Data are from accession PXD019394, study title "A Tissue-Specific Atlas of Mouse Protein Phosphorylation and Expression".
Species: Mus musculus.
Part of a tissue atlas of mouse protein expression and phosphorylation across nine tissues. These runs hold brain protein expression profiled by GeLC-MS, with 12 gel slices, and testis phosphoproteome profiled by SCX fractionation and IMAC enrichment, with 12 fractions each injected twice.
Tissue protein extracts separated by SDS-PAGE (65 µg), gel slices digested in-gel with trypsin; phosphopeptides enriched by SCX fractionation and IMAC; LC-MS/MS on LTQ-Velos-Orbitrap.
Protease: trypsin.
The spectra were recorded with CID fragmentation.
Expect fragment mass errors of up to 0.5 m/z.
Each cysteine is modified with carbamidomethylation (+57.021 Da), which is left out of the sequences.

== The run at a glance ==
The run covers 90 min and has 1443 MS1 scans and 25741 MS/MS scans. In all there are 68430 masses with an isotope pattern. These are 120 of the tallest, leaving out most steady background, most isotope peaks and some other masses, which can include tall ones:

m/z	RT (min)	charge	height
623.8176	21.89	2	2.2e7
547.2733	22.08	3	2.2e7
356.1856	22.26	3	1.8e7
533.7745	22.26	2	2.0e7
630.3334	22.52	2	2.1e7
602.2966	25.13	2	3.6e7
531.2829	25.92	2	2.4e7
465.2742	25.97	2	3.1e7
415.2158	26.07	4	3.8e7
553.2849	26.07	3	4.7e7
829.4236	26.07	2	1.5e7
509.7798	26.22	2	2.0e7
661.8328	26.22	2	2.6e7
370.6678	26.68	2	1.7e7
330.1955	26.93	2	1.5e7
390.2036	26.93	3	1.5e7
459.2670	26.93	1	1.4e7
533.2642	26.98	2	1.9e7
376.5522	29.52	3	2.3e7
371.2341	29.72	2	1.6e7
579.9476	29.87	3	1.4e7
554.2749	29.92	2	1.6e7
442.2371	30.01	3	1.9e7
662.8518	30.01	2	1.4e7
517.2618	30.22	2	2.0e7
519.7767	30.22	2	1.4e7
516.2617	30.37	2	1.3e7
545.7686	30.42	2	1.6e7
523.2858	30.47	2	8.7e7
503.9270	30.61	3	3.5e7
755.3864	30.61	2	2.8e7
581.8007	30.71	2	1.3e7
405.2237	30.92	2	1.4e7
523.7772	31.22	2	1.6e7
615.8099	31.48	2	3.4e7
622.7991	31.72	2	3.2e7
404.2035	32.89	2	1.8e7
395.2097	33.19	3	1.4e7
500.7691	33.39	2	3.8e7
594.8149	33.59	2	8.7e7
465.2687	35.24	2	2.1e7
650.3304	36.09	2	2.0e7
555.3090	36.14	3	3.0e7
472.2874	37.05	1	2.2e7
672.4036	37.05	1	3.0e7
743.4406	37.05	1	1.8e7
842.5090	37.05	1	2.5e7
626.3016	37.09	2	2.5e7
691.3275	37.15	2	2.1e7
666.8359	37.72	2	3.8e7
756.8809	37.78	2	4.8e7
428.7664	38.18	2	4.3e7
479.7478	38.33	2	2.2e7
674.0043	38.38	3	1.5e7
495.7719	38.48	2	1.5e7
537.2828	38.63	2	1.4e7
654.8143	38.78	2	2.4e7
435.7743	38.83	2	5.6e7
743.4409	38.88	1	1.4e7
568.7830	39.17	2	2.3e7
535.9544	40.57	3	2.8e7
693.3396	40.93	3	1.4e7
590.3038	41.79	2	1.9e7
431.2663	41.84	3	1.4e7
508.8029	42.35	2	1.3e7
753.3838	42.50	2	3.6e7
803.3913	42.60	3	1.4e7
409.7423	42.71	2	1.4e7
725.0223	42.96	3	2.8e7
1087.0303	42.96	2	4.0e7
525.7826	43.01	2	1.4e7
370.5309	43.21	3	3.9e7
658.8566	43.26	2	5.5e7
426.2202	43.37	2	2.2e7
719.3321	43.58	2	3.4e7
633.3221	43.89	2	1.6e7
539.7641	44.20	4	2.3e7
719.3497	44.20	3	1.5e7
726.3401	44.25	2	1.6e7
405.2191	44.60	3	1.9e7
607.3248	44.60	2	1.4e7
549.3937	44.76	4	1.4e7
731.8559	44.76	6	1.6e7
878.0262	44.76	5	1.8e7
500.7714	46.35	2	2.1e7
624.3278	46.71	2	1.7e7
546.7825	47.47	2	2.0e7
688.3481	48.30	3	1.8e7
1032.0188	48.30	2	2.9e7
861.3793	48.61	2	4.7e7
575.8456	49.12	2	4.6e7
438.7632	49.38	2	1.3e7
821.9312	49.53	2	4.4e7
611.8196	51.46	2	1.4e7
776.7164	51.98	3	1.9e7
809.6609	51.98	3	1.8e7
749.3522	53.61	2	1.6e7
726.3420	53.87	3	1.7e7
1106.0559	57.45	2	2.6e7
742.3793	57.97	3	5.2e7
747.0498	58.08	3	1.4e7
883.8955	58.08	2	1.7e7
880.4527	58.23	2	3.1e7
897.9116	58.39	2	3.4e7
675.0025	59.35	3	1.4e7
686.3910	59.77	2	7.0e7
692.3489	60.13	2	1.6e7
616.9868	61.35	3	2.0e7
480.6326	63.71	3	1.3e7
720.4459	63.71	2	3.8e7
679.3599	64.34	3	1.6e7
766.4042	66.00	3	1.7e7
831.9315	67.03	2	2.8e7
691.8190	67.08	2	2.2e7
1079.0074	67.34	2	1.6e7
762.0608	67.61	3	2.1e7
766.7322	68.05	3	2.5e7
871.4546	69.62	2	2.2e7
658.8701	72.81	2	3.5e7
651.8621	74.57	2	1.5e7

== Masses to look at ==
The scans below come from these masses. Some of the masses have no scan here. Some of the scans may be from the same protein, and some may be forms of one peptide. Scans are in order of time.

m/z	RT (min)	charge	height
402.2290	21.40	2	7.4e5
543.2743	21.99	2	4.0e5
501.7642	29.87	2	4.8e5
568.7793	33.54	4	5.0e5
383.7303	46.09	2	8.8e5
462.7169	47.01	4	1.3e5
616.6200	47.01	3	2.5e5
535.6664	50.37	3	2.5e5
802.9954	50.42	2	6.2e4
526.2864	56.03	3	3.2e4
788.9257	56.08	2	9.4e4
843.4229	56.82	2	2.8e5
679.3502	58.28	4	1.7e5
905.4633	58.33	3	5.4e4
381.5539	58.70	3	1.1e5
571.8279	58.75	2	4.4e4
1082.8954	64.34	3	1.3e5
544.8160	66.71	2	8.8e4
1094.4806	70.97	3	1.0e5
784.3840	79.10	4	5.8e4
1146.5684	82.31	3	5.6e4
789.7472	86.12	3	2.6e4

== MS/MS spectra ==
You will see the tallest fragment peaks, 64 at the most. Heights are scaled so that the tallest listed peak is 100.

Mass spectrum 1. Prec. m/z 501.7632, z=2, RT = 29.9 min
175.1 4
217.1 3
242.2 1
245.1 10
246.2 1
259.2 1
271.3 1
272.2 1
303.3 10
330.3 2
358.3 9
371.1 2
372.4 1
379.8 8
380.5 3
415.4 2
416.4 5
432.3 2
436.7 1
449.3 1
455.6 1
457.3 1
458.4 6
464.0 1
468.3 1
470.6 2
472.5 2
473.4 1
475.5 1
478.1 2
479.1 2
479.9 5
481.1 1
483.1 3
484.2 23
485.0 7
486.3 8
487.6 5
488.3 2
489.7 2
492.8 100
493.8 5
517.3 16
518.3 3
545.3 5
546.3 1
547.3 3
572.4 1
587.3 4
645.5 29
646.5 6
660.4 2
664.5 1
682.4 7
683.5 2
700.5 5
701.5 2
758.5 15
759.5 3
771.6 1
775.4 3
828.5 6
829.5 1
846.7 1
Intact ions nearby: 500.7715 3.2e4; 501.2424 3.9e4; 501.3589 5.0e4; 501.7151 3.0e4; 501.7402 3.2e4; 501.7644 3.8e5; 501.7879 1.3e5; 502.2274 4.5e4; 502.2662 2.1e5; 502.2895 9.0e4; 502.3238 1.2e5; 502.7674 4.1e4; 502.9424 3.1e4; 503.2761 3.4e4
Putative peptide: DEIQTIQR (secure, 99%)
From: Myosin-10 (Myh10, Q5SV64)
Annotation: 175.1 [y1], 217.1 [a2], 245.1 [b2], 303.3 [y2], 330.3 [a3], 358.3 [b3], 379.8 [y6 2+], 416.4 [y3], 486.3 [b4], 492.8 [precursor-H2O 2+], 517.3 [y4], 518.3 [y4 isotope], 587.3 [b5], 645.5 [y5], 646.5 [y5 isotope], 682.4 [b6-H2O], 700.5 [b6], 701.5 [b6 isotope], 758.5 [y6], 759.5 [y6 isotope], 828.5 [b7], 829.5 [b7 isotope]

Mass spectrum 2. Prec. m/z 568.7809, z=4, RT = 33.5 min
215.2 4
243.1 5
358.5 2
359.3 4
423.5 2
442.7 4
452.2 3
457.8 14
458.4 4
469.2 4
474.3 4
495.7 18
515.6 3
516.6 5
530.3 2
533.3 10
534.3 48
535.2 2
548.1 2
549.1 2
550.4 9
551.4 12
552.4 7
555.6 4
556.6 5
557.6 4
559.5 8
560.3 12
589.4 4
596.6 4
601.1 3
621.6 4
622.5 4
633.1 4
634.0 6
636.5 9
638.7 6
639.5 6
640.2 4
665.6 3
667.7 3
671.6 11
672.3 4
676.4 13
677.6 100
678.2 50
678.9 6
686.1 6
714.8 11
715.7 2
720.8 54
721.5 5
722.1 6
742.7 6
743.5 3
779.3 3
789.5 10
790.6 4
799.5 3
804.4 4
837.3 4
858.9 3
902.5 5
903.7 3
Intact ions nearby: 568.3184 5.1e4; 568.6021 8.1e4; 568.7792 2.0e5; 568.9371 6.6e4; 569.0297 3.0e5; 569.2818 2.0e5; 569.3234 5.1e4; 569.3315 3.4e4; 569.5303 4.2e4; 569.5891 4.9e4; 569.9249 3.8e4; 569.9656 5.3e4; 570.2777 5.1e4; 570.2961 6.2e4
Putative peptide: IEDQAPQHSQHVLLSDDSPR (secure, 99%)
From: Protein DOP1A (Dop1a, Q8BL99)
Annotation: 215.2 [a2], 243.1 [b2], 359.3 [y3], 457.8 [b12 3+], 474.3 [y4], 495.7 [b13 3+], 533.3 [b14 3+], 589.4 [y5], 634.0 [y11 2+], 636.5 [b11 2+], 671.6 [y18-H2O 3+], 676.4 [y6], 677.6 [y12 2+ or y18 3+], 714.8 [y19-H2O 3+ or y19-NH3 3+], 720.8 [y19 3+], 789.5 [y7], 790.6 [y7 isotope]

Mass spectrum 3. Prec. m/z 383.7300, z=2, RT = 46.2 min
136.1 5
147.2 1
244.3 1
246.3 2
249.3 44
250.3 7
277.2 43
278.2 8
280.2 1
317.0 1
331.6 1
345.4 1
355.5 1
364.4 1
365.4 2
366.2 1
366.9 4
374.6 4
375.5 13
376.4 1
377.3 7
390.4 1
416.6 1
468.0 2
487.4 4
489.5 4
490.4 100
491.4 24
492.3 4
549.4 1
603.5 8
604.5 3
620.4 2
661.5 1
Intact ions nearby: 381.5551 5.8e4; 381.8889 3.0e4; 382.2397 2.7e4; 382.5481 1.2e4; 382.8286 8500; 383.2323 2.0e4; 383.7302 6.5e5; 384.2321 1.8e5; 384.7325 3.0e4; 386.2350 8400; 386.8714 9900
Putative peptide: no confident match

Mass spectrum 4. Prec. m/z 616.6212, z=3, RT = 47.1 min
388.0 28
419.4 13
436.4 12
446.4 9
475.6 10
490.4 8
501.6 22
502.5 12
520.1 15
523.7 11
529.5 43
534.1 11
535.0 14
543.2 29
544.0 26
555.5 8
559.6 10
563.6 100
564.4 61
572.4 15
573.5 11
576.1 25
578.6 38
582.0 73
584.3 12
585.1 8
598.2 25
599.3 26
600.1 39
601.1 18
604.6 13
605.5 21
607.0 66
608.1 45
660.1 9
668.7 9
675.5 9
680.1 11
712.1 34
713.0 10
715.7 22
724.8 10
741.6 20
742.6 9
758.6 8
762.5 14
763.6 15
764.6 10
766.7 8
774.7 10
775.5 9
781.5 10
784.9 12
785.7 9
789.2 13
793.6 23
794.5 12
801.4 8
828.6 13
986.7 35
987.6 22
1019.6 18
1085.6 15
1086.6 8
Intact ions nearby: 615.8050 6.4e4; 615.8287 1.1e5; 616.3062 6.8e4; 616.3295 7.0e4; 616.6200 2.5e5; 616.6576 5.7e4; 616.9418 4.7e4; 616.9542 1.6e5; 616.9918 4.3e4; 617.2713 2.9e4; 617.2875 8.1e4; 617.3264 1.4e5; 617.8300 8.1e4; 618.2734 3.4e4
Putative peptide: DFYSHIPVDSNHNFR (secure, 99%)
From: Protein DOP1A (Dop1a, Q8BL99)
Annotation: 529.5 [y13 3+], 543.2 [y9 2+], 578.6 [y14 3+], 600.1 [y10 2+], 668.7 [y11 2+], 712.1 [y12 2+], 793.6 [y13 2+], 1085.6 [y9], 1086.6 [y9 isotope]

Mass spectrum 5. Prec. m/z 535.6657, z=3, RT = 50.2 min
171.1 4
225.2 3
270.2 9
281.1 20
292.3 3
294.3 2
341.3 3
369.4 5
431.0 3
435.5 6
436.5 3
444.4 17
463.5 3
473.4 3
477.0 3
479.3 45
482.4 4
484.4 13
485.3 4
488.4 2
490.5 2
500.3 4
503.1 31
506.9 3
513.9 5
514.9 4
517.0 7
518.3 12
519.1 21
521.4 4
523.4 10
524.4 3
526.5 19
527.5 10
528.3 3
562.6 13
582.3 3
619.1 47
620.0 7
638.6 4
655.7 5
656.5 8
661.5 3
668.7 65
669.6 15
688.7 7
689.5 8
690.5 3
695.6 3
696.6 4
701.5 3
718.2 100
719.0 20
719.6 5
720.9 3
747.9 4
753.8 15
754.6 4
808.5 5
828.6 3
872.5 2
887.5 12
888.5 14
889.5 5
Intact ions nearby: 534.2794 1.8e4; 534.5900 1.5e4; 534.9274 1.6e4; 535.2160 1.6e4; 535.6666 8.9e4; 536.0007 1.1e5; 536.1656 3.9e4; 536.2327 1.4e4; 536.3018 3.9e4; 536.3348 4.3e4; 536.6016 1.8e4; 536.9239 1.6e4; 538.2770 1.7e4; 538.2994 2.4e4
Putative peptide: VAVVIRPPLTQGNLK (secure, 99%)
From: Protein DOP1A (Dop1a, Q8BL99)
Annotation: 171.1 [b2], 270.2 [b3], 479.3 [y13 3+], 482.4 [b5], 484.4 [y9 2+], 503.1 [y14 3+], 562.6 [y10 2+], 619.1 [y11 2+], 668.7 [y12 2+], 718.2 [y13 2+], 753.8 [y14 2+]

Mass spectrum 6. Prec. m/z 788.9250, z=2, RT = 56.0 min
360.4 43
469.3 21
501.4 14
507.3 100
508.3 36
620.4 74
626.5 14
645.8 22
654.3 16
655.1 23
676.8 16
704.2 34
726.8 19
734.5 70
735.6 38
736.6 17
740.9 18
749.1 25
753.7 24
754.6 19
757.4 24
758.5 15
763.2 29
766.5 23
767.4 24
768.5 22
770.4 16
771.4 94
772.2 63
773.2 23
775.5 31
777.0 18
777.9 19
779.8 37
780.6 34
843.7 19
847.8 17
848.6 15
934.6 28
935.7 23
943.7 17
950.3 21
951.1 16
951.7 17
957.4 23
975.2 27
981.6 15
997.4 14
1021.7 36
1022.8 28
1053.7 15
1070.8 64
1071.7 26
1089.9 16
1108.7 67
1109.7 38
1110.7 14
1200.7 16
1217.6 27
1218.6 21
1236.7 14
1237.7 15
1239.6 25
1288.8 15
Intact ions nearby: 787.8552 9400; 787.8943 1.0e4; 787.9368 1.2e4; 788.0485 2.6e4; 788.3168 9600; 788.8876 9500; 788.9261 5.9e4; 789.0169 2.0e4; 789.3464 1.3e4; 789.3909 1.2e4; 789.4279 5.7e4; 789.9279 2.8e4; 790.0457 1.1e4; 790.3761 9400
Putative peptide: VAVAQSSSLNLFANR (secure, 99%)
From: Protein DOP1A (Dop1a, Q8BL99)
Annotation: 360.4 [y3], 469.3 [b5], 507.3 [y4], 508.3 [y4 isotope], 620.4 [y5], 626.5 [b7-NH3], 704.2 [y13 2+], 734.5 [y6], 735.6 [y6 isotope], 779.8 [precursor-H2O 2+], 934.6 [y8], 1021.7 [y9], 1022.8 [y9 isotope], 1053.7 [b11-NH3], 1070.8 [b11], 1071.7 [b11 isotope], 1108.7 [y10], 1109.7 [y10 isotope], 1200.7 [b12-NH3], 1217.6 [b12], 1218.6 [b12 isotope], 1236.7 [y11], 1288.8 [b13]

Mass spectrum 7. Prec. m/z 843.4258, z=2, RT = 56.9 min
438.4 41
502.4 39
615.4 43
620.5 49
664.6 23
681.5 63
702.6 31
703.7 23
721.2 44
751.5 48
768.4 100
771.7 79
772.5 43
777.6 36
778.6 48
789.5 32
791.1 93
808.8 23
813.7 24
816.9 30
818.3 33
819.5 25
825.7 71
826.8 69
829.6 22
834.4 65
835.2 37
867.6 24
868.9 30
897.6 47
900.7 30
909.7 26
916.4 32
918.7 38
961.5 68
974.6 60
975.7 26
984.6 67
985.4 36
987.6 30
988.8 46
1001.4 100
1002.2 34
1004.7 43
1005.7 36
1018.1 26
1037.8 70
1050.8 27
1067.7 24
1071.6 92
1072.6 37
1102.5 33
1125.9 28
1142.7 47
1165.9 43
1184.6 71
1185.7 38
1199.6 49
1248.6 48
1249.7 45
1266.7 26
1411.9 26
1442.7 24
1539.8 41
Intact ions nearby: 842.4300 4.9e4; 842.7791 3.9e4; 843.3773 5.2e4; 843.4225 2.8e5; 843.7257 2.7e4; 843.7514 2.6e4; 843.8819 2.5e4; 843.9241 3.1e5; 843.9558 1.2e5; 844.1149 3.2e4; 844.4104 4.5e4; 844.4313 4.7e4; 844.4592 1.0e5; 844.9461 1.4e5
Putative peptide: LAFAVLSSESDQYQK (secure, 99%)
From: Protein DOP1A (Dop1a, Q8BL99)
Annotation: 438.4 [y3], 502.4 [b5], 615.4 [b6], 681.5 [y5], 702.6 [b7], 768.4 [y6], 789.5 [b8], 834.4 [precursor-H2O 2+], 897.6 [y7], 900.7 [b9-H2O], 918.7 [b9], 984.6 [y8], 985.4 [y8 isotope], 1071.6 [y9], 1072.6 [y9 isotope], 1184.6 [y10], 1185.7 [y10 isotope], 1248.6 [b12], 1249.7 [b12 isotope], 1266.7 [y11-NH3], 1411.9 [b13], 1539.8 [b14]

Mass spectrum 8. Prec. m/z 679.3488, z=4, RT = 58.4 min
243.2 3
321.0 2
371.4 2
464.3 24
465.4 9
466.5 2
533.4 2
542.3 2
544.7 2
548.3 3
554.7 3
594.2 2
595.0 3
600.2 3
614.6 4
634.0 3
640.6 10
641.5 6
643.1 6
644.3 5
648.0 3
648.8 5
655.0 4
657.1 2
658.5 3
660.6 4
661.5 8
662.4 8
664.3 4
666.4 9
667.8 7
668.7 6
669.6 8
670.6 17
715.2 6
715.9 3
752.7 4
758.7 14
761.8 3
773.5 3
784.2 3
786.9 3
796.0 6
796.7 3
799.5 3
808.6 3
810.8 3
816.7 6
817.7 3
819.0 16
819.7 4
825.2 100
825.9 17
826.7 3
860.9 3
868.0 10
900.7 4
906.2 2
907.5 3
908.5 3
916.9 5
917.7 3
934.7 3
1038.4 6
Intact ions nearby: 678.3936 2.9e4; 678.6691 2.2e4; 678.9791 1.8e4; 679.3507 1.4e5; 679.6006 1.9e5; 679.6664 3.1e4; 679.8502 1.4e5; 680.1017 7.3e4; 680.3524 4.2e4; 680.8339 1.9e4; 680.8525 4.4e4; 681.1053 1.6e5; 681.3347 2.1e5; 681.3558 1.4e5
Putative peptide: LESLESADHTPTVPTHVFIPGDVPR (probable, 90%)
From: Spatacsin (Spg11, Q3UHA3)
Annotation: 243.2 [b2], 640.6 [y6], 667.8 [y12 2+], 819.0 [y23-H2O 3+], 825.2 [y23 3+], 868.0 [y24 3+]

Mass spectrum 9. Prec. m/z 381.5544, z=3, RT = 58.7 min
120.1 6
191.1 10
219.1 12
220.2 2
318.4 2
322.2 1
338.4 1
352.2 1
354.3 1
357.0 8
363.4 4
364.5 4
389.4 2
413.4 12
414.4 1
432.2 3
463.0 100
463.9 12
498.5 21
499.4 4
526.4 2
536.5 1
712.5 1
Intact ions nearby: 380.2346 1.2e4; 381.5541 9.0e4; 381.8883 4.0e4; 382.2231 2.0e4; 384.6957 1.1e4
Putative peptide: FAVLWHLTR (secure, 99%)
From: Protein DOP1A (Dop1a, Q8BL99)
Annotation: 191.1 [a2], 219.1 [b2], 357.0 [y5 2+], 413.4 [y6 2+], 463.0 [y7 2+], 498.5 [y8 2+], 526.4 [y4], 712.5 [y5]

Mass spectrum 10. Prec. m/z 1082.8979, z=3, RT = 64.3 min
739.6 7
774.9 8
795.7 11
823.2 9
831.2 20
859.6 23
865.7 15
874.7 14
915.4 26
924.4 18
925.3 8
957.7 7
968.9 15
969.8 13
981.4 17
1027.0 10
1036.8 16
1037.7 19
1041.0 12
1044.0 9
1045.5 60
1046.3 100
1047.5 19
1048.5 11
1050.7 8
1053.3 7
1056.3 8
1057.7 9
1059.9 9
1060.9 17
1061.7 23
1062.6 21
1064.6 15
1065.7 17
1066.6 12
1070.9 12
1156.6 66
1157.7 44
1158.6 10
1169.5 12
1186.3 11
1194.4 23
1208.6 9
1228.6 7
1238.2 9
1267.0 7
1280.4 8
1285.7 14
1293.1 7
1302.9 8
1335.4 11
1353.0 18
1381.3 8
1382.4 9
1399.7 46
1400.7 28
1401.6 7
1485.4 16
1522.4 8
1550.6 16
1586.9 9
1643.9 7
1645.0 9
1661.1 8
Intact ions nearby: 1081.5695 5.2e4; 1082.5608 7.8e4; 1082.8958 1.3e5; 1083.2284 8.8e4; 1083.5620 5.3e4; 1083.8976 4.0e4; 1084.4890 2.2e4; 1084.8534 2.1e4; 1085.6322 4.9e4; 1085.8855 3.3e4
Putative peptide: ILDPSSHPLSFN(+0.98)PALASVNEPTVSETGPQLK (uncertain, 45%) or ILDPSSHPLSFNPALASVNEPTVSETGPQLK via the M+1 peak (outside chance, 20%) or ILDPSSHPLSFNPALASVN(+0.98)EPTVSETGPQLK (outside chance, 15%)
From: Zinc finger FYVE domain-containing protein (Zfyve9, A2A8R0), if the peptide is right
Annotation (first sequence): 739.6 [b14 2+], 859.6 [y8], 924.4 [b18 2+], 981.4 [b19 2+], 1027.0 [y20 2+], 1045.5 [y30 3+], 1046.3 [b20 2+], 1156.6 [y11], 1157.7 [y11 isotope], 1238.2 [b24 2+], 1285.7 [y12], 1302.9 [b25 2+], 1399.7 [y13], 1400.7 [y13 isotope], 1485.4 [b29-H2O 2+], 1643.9 [b16-H2O]

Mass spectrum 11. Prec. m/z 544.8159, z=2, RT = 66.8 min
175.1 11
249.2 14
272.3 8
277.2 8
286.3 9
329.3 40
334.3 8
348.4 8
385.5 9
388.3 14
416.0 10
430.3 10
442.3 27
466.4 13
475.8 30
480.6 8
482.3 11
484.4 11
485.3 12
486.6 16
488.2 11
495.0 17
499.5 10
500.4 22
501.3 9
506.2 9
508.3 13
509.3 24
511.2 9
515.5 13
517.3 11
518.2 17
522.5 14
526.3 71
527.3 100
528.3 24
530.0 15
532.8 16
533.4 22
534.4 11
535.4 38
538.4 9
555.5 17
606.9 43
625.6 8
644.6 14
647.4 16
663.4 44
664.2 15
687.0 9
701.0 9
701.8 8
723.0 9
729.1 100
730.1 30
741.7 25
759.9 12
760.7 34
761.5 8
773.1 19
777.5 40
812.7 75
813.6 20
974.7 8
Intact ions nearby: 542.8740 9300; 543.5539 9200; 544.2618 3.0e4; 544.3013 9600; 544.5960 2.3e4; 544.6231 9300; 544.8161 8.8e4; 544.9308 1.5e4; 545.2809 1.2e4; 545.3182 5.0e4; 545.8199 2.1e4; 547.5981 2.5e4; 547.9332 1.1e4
Putative peptide: LYAWLLGPR (secure, 99%)
From: a variant or close relative of Protein DOP1A (Dop1a, Q8BL99)
Annotation: 175.1 [y1], 249.2 [a2], 272.3 [y2], 277.2 [b2], 329.3 [y3], 348.4 [b3], 442.3 [y4], 535.4 [precursor-H2O 2+], 555.5 [y5], 647.4 [b5], 741.7 [y6], 760.7 [b6], 761.5 [b6 isotope], 812.7 [y7], 813.6 [y7 isotope]

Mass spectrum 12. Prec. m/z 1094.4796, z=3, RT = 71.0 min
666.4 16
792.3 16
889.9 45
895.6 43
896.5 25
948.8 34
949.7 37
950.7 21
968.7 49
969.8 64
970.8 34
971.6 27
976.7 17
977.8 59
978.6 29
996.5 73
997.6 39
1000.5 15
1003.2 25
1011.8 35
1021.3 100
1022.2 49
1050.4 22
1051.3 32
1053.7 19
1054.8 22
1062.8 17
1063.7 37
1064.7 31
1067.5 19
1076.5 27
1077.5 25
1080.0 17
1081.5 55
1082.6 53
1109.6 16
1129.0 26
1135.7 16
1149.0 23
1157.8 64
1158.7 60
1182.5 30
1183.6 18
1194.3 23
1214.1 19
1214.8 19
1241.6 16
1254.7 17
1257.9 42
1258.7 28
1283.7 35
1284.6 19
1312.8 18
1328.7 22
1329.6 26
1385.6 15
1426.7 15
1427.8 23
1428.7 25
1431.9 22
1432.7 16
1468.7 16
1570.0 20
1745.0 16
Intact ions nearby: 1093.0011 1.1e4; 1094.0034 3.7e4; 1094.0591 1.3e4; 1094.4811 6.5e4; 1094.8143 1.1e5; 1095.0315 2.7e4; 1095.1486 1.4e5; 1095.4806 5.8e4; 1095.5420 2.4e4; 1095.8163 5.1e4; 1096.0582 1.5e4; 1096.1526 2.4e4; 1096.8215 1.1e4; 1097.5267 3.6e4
Putative peptide: VFDAGDYSLLCSGPSEN(+0.98)GQTWTGGDFVSADK (probable, 90%)
From: WD repeat-containing protein 7 (Wdr7, Q920I9)
Annotation: 666.4 [y6], 792.3 [y15 2+], 895.6 [y9], 896.5 [y9 isotope], 948.8 [y18 2+], 968.7 [b9 or y19-H2O 2+], 977.8 [y19 2+], 996.5 [y10], 997.6 [y10 isotope], 1021.3 [y20 2+], 1050.4 [b20 2+], 1081.5 [b10], 1157.8 [y22 2+], 1182.5 [y11], 1183.6 [y11 isotope], 1194.3 [b22 2+], 1241.6 [b11], 1257.9 [y24 2+], 1283.7 [y12], 1284.6 [y12 isotope], 1328.7 [b12], 1385.6 [b13], 1431.9 [b27 2+], 1468.7 [y14]

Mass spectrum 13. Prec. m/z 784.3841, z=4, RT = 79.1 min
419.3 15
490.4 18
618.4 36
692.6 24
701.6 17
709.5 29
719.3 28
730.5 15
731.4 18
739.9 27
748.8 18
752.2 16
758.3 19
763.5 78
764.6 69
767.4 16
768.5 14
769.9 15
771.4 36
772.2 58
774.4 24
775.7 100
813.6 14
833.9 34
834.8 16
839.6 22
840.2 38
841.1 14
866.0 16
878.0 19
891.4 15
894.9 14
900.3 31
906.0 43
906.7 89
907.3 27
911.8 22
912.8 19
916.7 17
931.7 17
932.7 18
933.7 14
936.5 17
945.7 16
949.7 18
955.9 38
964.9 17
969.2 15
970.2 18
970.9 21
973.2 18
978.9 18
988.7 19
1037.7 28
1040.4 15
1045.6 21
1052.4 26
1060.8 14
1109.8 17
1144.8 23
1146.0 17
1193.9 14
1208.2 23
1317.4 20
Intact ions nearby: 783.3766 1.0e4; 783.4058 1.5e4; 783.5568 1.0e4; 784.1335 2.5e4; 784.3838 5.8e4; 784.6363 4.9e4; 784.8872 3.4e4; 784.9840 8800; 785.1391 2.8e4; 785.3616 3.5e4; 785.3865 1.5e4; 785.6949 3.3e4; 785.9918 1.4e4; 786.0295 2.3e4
Putative peptide: unassigned

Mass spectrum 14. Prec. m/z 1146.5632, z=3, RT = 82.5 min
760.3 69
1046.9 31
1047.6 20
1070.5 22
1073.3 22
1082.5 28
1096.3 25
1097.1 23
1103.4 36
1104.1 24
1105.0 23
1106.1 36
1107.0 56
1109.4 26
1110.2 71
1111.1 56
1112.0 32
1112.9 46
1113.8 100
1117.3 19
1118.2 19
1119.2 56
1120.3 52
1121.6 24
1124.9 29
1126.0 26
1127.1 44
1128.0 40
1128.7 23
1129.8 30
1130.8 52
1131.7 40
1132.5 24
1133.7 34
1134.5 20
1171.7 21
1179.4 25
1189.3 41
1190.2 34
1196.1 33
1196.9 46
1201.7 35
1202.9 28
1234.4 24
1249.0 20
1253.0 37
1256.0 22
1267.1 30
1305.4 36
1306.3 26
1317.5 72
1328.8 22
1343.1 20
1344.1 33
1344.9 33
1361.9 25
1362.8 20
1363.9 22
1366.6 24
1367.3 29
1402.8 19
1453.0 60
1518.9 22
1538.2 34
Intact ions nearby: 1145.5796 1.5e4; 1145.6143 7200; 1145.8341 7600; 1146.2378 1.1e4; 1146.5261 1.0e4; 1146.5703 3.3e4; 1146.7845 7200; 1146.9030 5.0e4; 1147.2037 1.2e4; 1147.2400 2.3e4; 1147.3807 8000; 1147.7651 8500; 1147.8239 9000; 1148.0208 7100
Putative peptide: CAMGITAVEILN(+0.98)ACDEAVPAAVDSLSHPAVNLK (uncertain, 40%) or CAMGITAVEILNACDEAVPAAVDSLSHPAVN(+0.98)LK (outside chance, 15%)
Same sequence; the site is what is uncertain.
From: WD repeat-containing protein 7 (Wdr7, Q920I9), if the peptide is right
Annotation (first sequence): 1046.9 [y20 2+], 1082.5 [y21 2+], 1129.8 [b22 2+], 1196.9 [y23 2+], 1253.0 [y24 2+], 1317.5 [y25 2+], 1367.3 [y26 2+], 1402.8 [y27 2+], 1453.0 [y28 2+], 1518.9 [y15], 1538.2 [y30 2+]

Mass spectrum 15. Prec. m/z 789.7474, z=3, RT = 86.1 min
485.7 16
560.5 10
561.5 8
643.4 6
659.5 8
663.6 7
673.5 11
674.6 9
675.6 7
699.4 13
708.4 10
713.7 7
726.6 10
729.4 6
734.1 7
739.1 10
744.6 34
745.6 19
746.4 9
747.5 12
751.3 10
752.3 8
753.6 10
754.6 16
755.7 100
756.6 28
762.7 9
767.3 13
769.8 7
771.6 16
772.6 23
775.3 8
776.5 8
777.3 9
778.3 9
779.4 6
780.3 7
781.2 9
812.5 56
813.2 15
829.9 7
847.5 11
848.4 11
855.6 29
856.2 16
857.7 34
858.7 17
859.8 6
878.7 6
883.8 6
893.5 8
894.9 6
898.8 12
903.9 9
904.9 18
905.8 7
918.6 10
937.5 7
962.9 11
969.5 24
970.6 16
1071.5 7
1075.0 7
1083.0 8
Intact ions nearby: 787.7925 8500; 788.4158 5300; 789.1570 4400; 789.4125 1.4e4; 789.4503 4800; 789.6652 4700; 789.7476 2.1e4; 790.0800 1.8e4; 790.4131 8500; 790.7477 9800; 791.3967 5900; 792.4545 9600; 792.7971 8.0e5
Putative peptide: FLDLALALPSENLPQFQMYR via the M+1 peak (outside chance, 30%) or FLDLALALPSENLPQFQ(+0.98)MYR (outside chance, 25%)
Either deamidation, or the instrument picked a heavier isotope.
From: Protein DOP1A (Dop1a, Q8BL99), if the peptide is right
Annotation (first sequence): 560.5 [b5], 663.6 [y10 2+], 673.5 [b6], 726.6 [b7-H2O or y5-H2O], 744.6 [y5 or b7], 755.7 [y12 2+], 855.6 [y6-NH3], 857.7 [b8], 858.7 [b8 isotope], 969.5 [y7], 970.6 [y7 isotope]

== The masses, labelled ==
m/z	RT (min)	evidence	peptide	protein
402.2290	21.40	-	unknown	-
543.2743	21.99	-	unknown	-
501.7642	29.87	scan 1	DEIQTIQR	Myh10
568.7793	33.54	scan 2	IEDQAPQHSQHVLLSDDSPR	Dop1a
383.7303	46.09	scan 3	unknown	-
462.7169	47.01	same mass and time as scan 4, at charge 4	DFYSHIPVDSNHNFR	Dop1a
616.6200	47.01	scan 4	DFYSHIPVDSNHNFR	Dop1a
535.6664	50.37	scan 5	VAVVIRPPLTQGNLK	Dop1a
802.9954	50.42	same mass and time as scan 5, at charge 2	VAVVIRPPLTQGNLK	Dop1a
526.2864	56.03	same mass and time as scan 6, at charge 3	VAVAQSSSLNLFANR	Dop1a
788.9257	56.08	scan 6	VAVAQSSSLNLFANR	Dop1a
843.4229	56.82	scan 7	LAFAVLSSESDQYQK	Dop1a
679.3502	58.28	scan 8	LESLESADHTPTVPTHVFIPGDVPR	Spg11
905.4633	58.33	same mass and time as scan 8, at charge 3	LESLESADHTPTVPTHVFIPGDVPR	Spg11
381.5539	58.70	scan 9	FAVLWHLTR	Dop1a
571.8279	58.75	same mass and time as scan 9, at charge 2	FAVLWHLTR	Dop1a
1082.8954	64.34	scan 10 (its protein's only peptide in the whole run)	ILDPSSHPLSFN(+0.98)PALASVNEPTVSETGPQLK (only a guess)	Zfyve9, if the peptide is right (rests on one peptide)
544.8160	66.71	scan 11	LYAWLLGPR	a variant or close relative of Dop1a
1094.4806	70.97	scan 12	VFDAGDYSLLCSGPSEN(+0.98)GQTWTGGDFVSADK	Wdr7
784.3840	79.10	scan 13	unknown	-
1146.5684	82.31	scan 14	CAMGITAVEILN(+0.98)ACDEAVPAAVDSLSHPAVNLK (only a guess)	Wdr7, if the peptide is right
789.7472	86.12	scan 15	FLDLALALPSENLPQFQMYR via the M+1 peak (only a guess)	Dop1a, if the peptide is right

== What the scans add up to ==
- Scans 2, 4, 5, 6, 7, 9 and 11: 7 peptides of Protein DOP1A (Dop1a, Q8BL99) or of its close relatives. Scan 15 may belong here too.